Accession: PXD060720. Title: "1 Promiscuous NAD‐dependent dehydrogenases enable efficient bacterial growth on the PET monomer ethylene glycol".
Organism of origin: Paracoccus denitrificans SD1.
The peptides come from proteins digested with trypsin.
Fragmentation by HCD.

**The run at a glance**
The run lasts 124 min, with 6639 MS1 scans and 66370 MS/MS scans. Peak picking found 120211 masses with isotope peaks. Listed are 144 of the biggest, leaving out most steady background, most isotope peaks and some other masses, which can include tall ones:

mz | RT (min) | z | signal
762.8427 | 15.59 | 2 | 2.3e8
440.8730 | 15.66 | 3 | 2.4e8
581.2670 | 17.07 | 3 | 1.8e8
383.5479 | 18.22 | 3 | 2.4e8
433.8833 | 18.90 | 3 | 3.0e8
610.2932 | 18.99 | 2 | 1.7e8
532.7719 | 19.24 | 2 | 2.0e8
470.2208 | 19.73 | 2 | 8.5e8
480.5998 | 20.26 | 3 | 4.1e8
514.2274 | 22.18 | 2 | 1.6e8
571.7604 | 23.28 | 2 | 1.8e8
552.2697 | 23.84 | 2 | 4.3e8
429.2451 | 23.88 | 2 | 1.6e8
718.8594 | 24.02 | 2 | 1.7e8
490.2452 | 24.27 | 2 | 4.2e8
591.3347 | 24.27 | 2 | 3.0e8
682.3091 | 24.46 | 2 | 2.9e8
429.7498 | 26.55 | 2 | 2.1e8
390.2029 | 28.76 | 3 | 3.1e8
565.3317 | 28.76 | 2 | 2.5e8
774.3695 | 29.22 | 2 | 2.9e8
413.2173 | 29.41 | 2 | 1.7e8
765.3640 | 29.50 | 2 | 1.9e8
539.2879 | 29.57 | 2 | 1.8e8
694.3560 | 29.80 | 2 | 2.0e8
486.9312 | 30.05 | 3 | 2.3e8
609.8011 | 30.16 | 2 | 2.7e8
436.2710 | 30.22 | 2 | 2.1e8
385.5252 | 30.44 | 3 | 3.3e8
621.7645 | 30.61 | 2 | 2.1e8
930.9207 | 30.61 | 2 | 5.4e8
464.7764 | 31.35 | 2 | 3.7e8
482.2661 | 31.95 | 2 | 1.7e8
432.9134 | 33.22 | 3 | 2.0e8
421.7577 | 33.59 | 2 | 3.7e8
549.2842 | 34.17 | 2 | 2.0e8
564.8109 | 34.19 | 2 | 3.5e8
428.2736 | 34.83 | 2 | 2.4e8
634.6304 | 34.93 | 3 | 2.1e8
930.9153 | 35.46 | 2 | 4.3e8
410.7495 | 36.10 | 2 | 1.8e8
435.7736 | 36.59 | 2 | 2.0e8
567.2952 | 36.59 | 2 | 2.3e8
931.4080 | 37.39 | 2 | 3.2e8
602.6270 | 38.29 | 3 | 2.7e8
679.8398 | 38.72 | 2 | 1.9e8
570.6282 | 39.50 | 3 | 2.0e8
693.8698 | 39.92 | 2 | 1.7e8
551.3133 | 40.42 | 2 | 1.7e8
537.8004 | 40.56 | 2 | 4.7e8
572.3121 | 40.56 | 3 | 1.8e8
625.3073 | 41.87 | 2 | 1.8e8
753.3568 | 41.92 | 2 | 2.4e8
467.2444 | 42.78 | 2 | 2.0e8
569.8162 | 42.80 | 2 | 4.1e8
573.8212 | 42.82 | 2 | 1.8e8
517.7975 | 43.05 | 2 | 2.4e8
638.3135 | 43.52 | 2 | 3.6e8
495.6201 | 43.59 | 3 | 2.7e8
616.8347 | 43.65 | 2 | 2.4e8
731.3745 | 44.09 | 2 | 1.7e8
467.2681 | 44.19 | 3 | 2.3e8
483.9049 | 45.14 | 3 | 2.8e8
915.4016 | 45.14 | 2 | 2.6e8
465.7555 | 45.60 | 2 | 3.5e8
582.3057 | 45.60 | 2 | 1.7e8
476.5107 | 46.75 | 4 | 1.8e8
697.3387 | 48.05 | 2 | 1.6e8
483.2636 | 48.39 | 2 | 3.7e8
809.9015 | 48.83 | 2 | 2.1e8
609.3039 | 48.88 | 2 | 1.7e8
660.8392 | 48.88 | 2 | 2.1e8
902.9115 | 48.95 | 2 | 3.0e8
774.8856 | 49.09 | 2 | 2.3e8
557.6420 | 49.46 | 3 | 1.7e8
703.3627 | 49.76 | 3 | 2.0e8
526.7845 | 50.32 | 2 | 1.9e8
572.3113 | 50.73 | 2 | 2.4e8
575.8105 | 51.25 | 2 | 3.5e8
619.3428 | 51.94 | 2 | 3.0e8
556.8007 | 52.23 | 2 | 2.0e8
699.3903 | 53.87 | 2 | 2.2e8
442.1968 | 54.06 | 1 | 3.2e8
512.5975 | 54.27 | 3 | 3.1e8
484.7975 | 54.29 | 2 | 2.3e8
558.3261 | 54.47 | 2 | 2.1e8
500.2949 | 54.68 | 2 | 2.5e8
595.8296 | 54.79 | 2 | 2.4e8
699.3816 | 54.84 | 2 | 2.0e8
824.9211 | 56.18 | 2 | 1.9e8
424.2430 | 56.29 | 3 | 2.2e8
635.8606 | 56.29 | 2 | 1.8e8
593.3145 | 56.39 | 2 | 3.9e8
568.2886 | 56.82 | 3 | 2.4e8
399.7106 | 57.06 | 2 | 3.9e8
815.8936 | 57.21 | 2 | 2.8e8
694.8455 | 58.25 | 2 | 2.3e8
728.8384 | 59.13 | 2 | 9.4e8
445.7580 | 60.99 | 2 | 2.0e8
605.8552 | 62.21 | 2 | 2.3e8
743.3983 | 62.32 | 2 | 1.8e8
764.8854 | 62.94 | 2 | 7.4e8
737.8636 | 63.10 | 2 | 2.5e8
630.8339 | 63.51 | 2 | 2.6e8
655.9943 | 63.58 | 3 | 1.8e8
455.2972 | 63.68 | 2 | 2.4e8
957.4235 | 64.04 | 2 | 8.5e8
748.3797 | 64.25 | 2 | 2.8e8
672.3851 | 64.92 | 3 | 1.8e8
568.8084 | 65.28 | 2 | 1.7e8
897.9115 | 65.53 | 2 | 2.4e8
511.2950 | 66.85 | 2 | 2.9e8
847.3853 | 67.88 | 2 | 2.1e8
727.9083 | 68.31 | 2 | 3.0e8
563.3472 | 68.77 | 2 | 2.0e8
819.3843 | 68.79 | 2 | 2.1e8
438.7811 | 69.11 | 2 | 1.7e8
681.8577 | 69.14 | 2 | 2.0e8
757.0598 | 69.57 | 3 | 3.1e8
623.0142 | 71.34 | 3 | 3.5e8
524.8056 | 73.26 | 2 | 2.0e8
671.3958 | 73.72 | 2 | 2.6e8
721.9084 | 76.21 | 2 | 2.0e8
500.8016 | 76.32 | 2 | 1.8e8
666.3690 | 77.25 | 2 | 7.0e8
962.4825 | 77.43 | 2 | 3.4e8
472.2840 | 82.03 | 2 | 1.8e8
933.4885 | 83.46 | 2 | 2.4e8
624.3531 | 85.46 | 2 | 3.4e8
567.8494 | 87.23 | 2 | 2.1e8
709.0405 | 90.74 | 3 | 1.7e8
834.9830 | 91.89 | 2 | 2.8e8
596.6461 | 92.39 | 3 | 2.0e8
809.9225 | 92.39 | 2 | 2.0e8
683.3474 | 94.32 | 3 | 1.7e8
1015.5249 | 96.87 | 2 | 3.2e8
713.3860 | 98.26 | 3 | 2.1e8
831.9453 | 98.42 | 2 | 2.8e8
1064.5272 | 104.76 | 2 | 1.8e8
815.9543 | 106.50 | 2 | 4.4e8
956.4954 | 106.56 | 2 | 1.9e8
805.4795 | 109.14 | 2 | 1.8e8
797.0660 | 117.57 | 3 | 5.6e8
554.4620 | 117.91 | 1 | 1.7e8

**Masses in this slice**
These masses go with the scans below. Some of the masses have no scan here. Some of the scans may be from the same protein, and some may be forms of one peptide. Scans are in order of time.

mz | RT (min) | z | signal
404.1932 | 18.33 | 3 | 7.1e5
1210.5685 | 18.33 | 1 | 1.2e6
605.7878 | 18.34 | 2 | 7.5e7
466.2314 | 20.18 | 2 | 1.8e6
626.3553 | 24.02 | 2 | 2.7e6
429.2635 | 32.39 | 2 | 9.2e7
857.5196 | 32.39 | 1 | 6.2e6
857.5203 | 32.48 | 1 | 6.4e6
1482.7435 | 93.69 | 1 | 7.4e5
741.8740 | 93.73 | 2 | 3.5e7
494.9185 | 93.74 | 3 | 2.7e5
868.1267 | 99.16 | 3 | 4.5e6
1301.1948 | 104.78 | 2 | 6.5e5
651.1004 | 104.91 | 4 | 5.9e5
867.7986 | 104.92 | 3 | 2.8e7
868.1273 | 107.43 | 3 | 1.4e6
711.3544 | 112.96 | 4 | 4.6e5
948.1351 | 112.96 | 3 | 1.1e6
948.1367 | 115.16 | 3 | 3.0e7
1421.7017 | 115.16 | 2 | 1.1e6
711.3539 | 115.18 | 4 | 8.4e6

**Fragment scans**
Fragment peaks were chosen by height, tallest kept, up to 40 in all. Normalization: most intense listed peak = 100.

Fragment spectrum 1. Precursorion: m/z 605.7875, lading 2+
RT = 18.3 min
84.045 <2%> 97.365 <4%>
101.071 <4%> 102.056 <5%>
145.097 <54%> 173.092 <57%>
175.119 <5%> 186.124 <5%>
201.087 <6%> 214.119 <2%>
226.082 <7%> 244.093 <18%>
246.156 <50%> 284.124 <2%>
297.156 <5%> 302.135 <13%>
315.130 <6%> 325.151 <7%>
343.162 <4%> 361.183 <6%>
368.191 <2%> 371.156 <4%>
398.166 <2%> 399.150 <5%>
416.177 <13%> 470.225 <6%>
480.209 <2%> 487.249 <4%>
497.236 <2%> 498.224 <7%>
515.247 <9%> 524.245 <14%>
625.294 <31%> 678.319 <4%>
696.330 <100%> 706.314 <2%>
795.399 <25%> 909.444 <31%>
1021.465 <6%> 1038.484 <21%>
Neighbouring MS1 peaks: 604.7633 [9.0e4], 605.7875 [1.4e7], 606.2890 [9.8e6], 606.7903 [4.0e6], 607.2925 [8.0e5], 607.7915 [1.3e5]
Peaks accounted for:
175.119 y1
246.156 y2
361.183 y3
524.245 y4
625.294 y5
696.330 y6
795.399 y7
909.444 y8
1038.484 y9
173.092 b2
302.135 b3
416.177 b4
515.247 b5
678.319 y6-H2O
1021.465 y9-NH3
284.124 b3-H2O
398.166 b4-H2O
399.150 b4-NH3
497.236 b5-H2O
498.224 b5-NH3
145.097 a2
487.249 a5
186.124 int. NV-CO
201.087 int. AE
214.119 int. NV
226.082 int. EN-H2O
244.093 int. EN
315.130 int. AEN
325.151 int. ENV-H2O
343.162 int. ENV
84.045 immonium E-H2O
102.056 immonium E
Possible peptides:
1. TAENVATYDAR	very strong
Protein: Nucleoside-binding protein (Pden_1766, A1B2W9)

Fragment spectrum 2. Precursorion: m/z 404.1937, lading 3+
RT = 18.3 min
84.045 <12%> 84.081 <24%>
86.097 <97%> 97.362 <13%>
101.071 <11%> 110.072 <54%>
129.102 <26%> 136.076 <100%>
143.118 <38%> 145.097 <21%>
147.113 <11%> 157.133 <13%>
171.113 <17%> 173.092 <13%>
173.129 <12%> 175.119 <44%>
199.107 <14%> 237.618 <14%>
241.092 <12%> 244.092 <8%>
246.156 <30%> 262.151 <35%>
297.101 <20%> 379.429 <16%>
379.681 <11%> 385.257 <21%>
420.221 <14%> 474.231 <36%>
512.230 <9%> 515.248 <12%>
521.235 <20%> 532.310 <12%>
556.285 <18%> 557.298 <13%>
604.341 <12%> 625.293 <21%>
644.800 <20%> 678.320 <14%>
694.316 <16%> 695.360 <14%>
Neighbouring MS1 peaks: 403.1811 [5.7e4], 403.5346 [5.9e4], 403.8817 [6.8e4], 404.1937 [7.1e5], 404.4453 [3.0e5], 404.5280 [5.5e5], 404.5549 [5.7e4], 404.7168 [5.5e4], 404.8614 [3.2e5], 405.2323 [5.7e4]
Same neutral mass as scan 1, in a different charge state and at about the same time. Shared peaks include that scan's b2, b5, y1, y2 and y5.
Peaks accounted for:
175.119 y1
246.156 y2
625.293 y5
173.092 b2
515.248 b5
678.320 y6-H2O
145.097 a2
84.045 immonium E-H2O
136.076 immonium Y
Possible peptides:
1. TAENVATYDAR	very strong
Protein: Nucleoside-binding protein (Pden_1766, A1B2W9)

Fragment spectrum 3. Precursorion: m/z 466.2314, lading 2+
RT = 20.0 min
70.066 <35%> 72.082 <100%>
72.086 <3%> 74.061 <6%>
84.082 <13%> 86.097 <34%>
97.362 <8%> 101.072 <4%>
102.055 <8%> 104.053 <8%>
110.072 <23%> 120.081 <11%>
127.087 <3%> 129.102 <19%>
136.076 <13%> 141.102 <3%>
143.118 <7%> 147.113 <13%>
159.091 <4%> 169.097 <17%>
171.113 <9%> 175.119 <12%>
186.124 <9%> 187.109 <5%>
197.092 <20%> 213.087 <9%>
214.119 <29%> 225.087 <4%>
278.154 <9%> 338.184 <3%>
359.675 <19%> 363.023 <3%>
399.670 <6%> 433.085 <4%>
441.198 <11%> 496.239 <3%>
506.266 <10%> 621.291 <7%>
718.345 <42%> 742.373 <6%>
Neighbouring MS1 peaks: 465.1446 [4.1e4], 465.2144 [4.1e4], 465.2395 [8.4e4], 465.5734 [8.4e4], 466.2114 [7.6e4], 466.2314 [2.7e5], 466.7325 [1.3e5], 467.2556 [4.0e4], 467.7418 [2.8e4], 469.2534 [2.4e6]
Peaks accounted for:
147.113 y1
278.154 y2
506.266 y4
621.291 y5
718.345 y6
359.675 y6++
214.119 b2
129.102 y1-H2O
197.092 b2-NH3
186.124 a2
213.087 int. PD
441.198 int. PDVE
70.066 immonium P
72.082 immonium V
84.082 immonium K-NH3
102.055 immonium E
104.053 immonium M
Possible peptides:
1. VNPDVEMK	very strong
Protein: Nucleoside-binding protein (Pden_1766, A1B2W9)

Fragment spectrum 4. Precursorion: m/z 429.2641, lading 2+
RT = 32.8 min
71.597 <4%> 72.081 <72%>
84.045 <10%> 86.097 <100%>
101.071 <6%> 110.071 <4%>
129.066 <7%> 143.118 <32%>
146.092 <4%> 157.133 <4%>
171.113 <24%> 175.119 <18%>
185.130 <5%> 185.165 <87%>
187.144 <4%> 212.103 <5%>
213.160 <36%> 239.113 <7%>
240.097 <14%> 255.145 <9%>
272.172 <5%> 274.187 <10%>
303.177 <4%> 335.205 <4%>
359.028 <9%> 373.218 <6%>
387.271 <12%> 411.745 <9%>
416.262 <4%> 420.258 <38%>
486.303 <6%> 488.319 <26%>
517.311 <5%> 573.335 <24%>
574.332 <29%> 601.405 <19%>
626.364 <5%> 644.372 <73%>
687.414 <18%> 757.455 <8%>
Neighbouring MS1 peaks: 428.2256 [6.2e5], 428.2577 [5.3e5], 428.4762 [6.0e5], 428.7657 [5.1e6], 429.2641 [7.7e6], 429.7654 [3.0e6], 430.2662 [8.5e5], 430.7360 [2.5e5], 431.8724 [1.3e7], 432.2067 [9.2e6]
Peaks accounted for:
175.119 y1
303.177 y3
416.262 y4
517.311 y5
574.332 y6
687.414 y7
171.113 b2
335.205 y7-H2O++
143.118 a2
420.258 parent-H2O++
101.071 int. AG-CO
129.066 int. AG
157.133 int. IA-CO
185.130 int. IA
72.081 immonium V
86.097 immonium L/I
Possible peptides:
1. AVLGTIAGR	strong
2. AVIGTIAGR	very weak
Protein: Nucleoside-binding protein (Pden_1766, A1B2W9)
Probable co-eluting peptide: VLASLTPR, charge 2, m/z 428.77; its peaks: b2 213.160, y2 272.172, y3 373.218, y4 486.303, y5 573.335, y6 644.372, y7 757.455

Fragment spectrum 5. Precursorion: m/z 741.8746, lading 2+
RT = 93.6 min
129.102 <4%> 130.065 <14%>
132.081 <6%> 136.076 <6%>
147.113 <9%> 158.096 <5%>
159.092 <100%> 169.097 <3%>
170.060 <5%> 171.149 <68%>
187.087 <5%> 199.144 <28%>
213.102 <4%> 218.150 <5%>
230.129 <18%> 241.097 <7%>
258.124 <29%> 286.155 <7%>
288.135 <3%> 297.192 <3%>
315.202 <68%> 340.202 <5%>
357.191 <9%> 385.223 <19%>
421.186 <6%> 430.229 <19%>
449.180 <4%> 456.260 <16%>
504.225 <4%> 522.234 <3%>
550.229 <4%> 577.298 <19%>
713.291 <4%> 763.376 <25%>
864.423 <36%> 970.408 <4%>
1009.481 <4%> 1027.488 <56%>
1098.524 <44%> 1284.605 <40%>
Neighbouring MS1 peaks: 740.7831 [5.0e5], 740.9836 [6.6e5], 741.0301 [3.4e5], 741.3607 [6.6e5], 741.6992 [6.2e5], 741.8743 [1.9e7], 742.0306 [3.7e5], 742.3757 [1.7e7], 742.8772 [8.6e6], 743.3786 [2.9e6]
Peaks accounted for:
147.113 y1
218.150 y2
315.202 y3
430.229 y4
577.298 y5
763.376 y6
864.423 y7
1027.488 y8
1098.524 y9
1284.605 y10
199.144 b2
385.223 b3
456.260 b4
129.102 y1-H2O
297.192 y3-H2O
1009.481 y8-H2O
171.149 a2
169.097 int. PA
230.129 int. WA-CO
258.124 int. WA
286.155 int. VW
288.135 int. TW
357.191 int. VWA
421.186 int. WAY
449.180 int. WFD
522.234 int. WAYT
550.229 int. TWFD
136.076 immonium Y
159.092 immonium W
Possible peptides:
1. VVWAYTWFDPAK	very strong
Protein: Nucleoside-binding protein (Pden_1766, A1B2W9)

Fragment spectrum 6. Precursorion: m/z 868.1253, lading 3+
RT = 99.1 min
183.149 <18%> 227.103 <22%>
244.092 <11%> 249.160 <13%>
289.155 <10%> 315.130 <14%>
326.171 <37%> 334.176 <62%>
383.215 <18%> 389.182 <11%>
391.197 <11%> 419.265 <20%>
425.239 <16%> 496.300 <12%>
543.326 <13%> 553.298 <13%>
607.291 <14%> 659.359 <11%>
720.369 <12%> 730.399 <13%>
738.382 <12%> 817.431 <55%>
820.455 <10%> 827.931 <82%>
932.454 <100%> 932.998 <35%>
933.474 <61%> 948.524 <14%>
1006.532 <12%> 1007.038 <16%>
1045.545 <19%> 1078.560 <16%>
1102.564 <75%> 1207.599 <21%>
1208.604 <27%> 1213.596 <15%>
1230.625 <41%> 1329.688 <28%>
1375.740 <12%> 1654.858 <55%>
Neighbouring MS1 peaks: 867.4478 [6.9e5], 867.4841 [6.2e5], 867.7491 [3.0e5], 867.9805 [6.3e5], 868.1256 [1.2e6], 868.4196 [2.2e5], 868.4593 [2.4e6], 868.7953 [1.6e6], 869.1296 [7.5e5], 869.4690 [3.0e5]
Peaks accounted for:
383.215 y3
496.300 y4
659.359 y5
730.399 y6
817.431 y7
932.454 y8
1045.545 y9
1102.564 y10
1230.625 y11
1329.688 y12
1654.858 y15
827.931 y15++
932.998 y17++
1006.532 y18++
1078.560 y20++
334.176 b3
738.382 b7
948.524 b9
1213.596 y11-NH3
720.369 b7-H2O
227.103 int. PE
326.171 int. PEV
389.182 int. GSFP
391.197 int. GYIG
425.239 int. PEVV
553.298 int. PEVVQ
1007.038 y18++ isotope
Possible peptides:
1. IGYIGSFPIPEVVQGIN(+0.98)SAYIHAR	very strong
Protein: Nucleoside-binding protein (Pden_1766, A1B2W9)

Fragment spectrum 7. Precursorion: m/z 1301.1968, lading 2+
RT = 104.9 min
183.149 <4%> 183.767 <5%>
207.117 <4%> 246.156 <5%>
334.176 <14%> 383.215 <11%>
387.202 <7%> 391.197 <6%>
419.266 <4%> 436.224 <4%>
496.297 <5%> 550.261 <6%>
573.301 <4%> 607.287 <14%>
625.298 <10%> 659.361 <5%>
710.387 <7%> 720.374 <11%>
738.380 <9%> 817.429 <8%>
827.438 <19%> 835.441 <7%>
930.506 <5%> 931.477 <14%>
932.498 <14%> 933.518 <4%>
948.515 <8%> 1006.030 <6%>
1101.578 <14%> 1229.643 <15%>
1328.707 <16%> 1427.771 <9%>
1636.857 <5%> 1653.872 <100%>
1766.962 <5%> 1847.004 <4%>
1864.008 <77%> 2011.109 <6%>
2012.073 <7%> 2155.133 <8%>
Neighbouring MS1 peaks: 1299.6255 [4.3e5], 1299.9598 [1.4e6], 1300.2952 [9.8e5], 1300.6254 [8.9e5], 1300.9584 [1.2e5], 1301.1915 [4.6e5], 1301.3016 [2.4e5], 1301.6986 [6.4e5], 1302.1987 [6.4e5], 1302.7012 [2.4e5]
Relative to scan 6, this peptide measures about 0.98 Da lighter. The peaks in common include scan 6's b3, b7, b9, y3, y4, y5 and y7. Moved by the same mass: scan 6's y8 to 931.477, y10 to 1101.578, y11 to 1229.643, y12 to 1328.707, y15 to 1653.872.
Peaks accounted for:
246.156 y2
383.215 y3
496.297 y4
659.361 y5
817.429 y7
931.477 y8
1101.578 y10
1229.643 y11
1328.707 y12
1427.771 y13
1653.872 y15
827.438 y15++
1766.962 y16
1864.008 y17
932.498 y17++
1006.030 y18++
2155.133 y20
334.176 b3
738.380 b7
835.441 b8
948.515 b9
1636.857 y15-NH3
1847.004 y17-NH3
573.301 b6-H2O
720.374 b7-H2O
930.506 b9-H2O
710.387 a7
391.197 int. GYIG
Possible peptides:
1. IGYIGSFPIPEVVQGINSAYIHAR	very strong
Protein: Nucleoside-binding protein (Pden_1766, A1B2W9)

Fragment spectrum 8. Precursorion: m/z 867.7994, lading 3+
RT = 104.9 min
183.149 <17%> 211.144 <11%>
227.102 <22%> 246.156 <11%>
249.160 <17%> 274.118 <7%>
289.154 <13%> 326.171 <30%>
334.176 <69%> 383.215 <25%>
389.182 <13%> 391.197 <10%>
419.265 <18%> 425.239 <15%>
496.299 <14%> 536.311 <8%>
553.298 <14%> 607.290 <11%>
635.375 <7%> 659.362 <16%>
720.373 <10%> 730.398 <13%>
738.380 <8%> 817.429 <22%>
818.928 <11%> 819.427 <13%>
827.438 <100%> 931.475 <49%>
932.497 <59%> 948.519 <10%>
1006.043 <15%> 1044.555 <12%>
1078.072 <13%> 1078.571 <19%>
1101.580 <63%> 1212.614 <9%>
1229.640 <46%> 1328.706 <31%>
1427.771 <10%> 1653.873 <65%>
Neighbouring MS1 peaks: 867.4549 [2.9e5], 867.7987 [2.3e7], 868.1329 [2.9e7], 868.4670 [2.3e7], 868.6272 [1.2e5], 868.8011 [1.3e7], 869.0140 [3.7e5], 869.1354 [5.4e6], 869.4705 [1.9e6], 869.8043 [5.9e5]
The same neutral mass as scan 7, in a different charge state and at about the same time. The peaks in common include scan 7's y8, y10, y11, y12, y13, y15, y15++ and y18++.
Peaks accounted for:
246.156 y2
383.215 y3
496.299 y4
659.362 y5
730.398 y6
817.429 y7
931.475 y8
1044.555 y9
1101.580 y10
1229.640 y11
1328.706 y12
1427.771 y13
1653.873 y15
827.438 y15++
1006.043 y18++
1078.072 y20++
334.176 b3
738.380 b7
948.519 b9
1212.614 y11-NH3
818.928 y15-NH3++
720.373 b7-H2O
183.149 int. PI-CO
211.144 int. PI
227.102 int. PE
326.171 int. PEV
389.182 int. GSFP
391.197 int. GYIG
425.239 int. PEVV
536.311 int. PIPEV
553.298 int. PEVVQ
635.375 int. PIPEVV
819.427 y15-NH3++ isotope
1078.571 y20++ isotope
Possible peptides:
1. IGYIGSFPIPEVVQGINSAYIHAR	very strong
Protein: Nucleoside-binding protein (Pden_1766, A1B2W9)

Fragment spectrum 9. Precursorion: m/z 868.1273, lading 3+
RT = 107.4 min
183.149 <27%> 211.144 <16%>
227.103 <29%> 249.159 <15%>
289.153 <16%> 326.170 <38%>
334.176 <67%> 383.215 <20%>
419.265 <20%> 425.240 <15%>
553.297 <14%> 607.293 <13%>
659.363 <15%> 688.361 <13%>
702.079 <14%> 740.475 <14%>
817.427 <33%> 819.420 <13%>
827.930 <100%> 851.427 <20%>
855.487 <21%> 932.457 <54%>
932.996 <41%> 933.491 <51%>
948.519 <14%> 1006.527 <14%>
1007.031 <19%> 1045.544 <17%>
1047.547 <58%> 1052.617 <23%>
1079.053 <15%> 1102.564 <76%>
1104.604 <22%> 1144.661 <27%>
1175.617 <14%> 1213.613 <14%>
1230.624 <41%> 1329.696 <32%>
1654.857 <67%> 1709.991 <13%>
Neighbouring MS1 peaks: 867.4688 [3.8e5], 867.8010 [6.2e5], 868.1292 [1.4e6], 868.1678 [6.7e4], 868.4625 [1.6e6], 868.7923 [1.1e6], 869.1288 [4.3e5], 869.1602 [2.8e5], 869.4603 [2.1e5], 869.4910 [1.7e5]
Same precursor as scan 6, but 8 min later. Recurring here: that scan's y9, y10, y11, y12, y15, y15++, y17++ and y18++.
Peaks accounted for:
383.215 y3
659.363 y5
817.427 y7
932.457 y8
1045.544 y9
1102.564 y10
1230.624 y11
1329.696 y12
1654.857 y15
827.930 y15++
932.996 y17++
1006.527 y18++
334.176 b3
948.519 b9
819.420 y15-NH3++
183.149 int. PI-CO
211.144 int. PI
227.103 int. PE
326.170 int. PEV
425.240 int. PEVV
553.297 int. PEVVQ
933.491 y17++ isotope
1007.031 y18++ isotope
Possible peptides:
1. IGYIGSFPIPEVVQGIN(+0.98)SAYIHAR	very strong
Protein: Nucleoside-binding protein (Pden_1766, A1B2W9)

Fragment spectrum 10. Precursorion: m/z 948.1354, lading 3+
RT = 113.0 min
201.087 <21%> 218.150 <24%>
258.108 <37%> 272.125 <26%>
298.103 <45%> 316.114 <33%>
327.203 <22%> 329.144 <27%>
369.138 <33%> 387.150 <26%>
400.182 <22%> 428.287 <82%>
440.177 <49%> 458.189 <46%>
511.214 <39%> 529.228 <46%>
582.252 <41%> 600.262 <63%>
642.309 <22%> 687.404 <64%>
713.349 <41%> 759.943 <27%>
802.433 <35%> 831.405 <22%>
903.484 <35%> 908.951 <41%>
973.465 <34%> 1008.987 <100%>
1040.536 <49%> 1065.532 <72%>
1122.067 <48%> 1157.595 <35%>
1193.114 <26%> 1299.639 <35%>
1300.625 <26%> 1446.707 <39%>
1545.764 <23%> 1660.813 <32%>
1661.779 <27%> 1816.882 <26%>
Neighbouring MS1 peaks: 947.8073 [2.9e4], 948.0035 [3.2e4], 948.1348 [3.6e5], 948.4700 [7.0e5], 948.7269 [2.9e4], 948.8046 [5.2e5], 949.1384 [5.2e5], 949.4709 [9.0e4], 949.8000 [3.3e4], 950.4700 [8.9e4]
Peaks accounted for:
218.150 y2
428.287 y4
687.404 y7
802.433 y8
903.484 y9
1040.536 y10
1299.639 y12
1446.707 y13
1545.764 y14
1660.813 y15
1816.882 y17
908.951 y17++
973.465 y18++
1008.987 y19++
1065.532 y20++
1122.067 y21++
1157.595 y22++
1193.114 y23++
201.087 b2
316.114 b3
387.150 b4
458.189 b5
529.228 b6
600.262 b7
713.349 b8
298.103 b3-H2O
369.138 b4-H2O
440.177 b5-H2O
511.214 b6-H2O
582.252 b7-H2O
258.108 int. ADA
272.125 int. GVD
327.203 int. AAAL
329.144 int. ADAA
Possible peptides:
1. EADAAAALIAEGVDVFMQHTDSTAPLAK	very strong
Protein: Nucleoside-binding protein (Pden_1766, A1B2W9)

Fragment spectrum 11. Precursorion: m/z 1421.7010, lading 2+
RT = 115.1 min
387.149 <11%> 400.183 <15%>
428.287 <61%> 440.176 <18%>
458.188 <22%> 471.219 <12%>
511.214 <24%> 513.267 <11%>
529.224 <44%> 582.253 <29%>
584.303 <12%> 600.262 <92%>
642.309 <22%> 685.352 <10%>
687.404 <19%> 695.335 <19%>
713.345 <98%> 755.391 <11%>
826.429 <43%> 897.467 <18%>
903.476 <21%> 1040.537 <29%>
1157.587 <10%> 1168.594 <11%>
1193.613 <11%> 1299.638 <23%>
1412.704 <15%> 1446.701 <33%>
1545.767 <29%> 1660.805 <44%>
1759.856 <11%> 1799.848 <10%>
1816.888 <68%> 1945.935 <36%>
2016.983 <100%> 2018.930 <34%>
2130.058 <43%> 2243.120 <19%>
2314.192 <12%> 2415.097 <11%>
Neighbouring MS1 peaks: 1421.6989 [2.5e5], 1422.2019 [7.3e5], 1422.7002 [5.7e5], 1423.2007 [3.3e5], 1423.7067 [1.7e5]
Same neutral mass as scan 10, in a different charge state, but 2 min later. Shared peaks include scan 10's y9, y10, y12, y13, y14, y15, y17 and y22++.
Peaks accounted for:
428.287 y4
687.404 y7
903.476 y9
1040.537 y10
1168.594 y11
1299.638 y12
1446.701 y13
1545.767 y14
1660.805 y15
1759.856 y16
1816.888 y17
1945.935 y18
2016.983 y19
2130.058 y20
2243.120 y21
2314.192 y22
1157.587 y22++
387.149 b4
458.188 b5
529.224 b6
600.262 b7
713.345 b8
826.429 b9
897.467 b10
2415.097 b24
1799.848 y17-NH3
440.176 b5-H2O
511.214 b6-H2O
582.253 b7-H2O
695.335 b8-H2O
685.352 a8
1412.704 parent-H2O++
Possible peptides:
1. EADAAAALIAEGVDVFMQHTDSTAPLAK	very strong
Protein: Nucleoside-binding protein (Pden_1766, A1B2W9)

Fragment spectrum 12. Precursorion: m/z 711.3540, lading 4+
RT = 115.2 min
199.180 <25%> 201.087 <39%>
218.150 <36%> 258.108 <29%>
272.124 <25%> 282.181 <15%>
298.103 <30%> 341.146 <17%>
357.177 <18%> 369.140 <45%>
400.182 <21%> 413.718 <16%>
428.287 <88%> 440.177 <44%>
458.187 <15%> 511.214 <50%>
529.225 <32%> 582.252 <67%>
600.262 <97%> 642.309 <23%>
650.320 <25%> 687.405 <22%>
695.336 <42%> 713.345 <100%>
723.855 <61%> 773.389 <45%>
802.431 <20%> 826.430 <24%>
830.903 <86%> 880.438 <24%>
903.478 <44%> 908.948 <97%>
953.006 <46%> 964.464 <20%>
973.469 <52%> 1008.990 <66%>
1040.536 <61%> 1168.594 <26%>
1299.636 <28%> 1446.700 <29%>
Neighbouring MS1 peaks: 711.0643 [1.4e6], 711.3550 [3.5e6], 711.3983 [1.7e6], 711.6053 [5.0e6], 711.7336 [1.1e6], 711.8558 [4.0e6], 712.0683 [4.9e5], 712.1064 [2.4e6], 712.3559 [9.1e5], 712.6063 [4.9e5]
The same neutral mass as scan 11, at another charge and at about the same time. Recurring here: scan 11's b9, y4, y7, y9, y10, y11, y12 and y13.
Peaks accounted for:
218.150 y2
428.287 y4
687.405 y7
802.431 y8
903.478 y9
1040.536 y10
1168.594 y11
1299.636 y12
650.320 y12++
1446.700 y13
723.855 y13++
773.389 y14++
830.903 y15++
880.438 y16++
908.948 y17++
973.469 y18++
1008.990 y19++
201.087 b2
458.187 b5
529.225 b6
600.262 b7
713.345 b8
826.430 b9
964.464 y18-H2O++
298.103 b3-H2O
369.140 b4-H2O
440.177 b5-H2O
511.214 b6-H2O
582.252 b7-H2O
695.336 b8-H2O
258.108 int. ADA
272.124 int. GVD
282.181 int. APL
357.177 int. AEGV
Possible peptides:
1. EADAAAALIAEGVDVFMQHTDSTAPLAK	very strong
Protein: Nucleoside-binding protein (Pden_1766, A1B2W9)

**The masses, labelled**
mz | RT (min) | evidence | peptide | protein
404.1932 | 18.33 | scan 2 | TAENVATYDAR | Nucleoside-binding protein (A1B2W9)
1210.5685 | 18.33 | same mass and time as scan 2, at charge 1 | TAENVATYDAR | Nucleoside-binding protein (A1B2W9)
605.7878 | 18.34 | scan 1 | TAENVATYDAR | Nucleoside-binding protein (A1B2W9)
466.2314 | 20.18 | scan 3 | VNPDVEMK | Nucleoside-binding protein (A1B2W9)
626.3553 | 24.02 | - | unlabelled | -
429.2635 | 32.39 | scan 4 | AVLGTIAGR | Nucleoside-binding protein (A1B2W9)
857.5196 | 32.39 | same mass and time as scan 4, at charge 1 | AVLGTIAGR | Nucleoside-binding protein (A1B2W9)
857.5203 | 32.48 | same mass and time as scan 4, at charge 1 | AVLGTIAGR | Nucleoside-binding protein (A1B2W9)
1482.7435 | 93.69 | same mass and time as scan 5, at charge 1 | VVWAYTWFDPAK | Nucleoside-binding protein (A1B2W9)
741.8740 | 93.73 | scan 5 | VVWAYTWFDPAK | Nucleoside-binding protein (A1B2W9)
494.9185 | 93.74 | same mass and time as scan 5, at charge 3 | VVWAYTWFDPAK | Nucleoside-binding protein (A1B2W9)
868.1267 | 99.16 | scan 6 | IGYIGSFPIPEVVQGIN(+0.98)SAYIHAR | Nucleoside-binding protein (A1B2W9)
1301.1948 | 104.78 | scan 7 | IGYIGSFPIPEVVQGINSAYIHAR | Nucleoside-binding protein (A1B2W9)
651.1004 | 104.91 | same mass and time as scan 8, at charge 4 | IGYIGSFPIPEVVQGINSAYIHAR | Nucleoside-binding protein (A1B2W9)
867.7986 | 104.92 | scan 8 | IGYIGSFPIPEVVQGINSAYIHAR | Nucleoside-binding protein (A1B2W9)
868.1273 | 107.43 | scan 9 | IGYIGSFPIPEVVQGIN(+0.98)SAYIHAR | Nucleoside-binding protein (A1B2W9)
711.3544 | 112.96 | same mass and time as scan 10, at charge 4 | EADAAAALIAEGVDVFMQHTDSTAPLAK | Nucleoside-binding protein (A1B2W9)
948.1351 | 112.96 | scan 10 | EADAAAALIAEGVDVFMQHTDSTAPLAK | Nucleoside-binding protein (A1B2W9)
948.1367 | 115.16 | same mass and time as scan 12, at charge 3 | EADAAAALIAEGVDVFMQHTDSTAPLAK | Nucleoside-binding protein (A1B2W9)
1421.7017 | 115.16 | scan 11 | EADAAAALIAEGVDVFMQHTDSTAPLAK | Nucleoside-binding protein (A1B2W9)
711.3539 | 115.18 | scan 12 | EADAAAALIAEGVDVFMQHTDSTAPLAK | Nucleoside-binding protein (A1B2W9)

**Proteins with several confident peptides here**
- Scans 1, 2, 3, 4, 5, 6, 7, 8, 9, 10, 11 and 12: 6 peptides of Nucleoside-binding protein (Pden_1766, A1B2W9). These scans cover residues 122-132, 138-146, 153-176 and 178-225 of its 358 residues.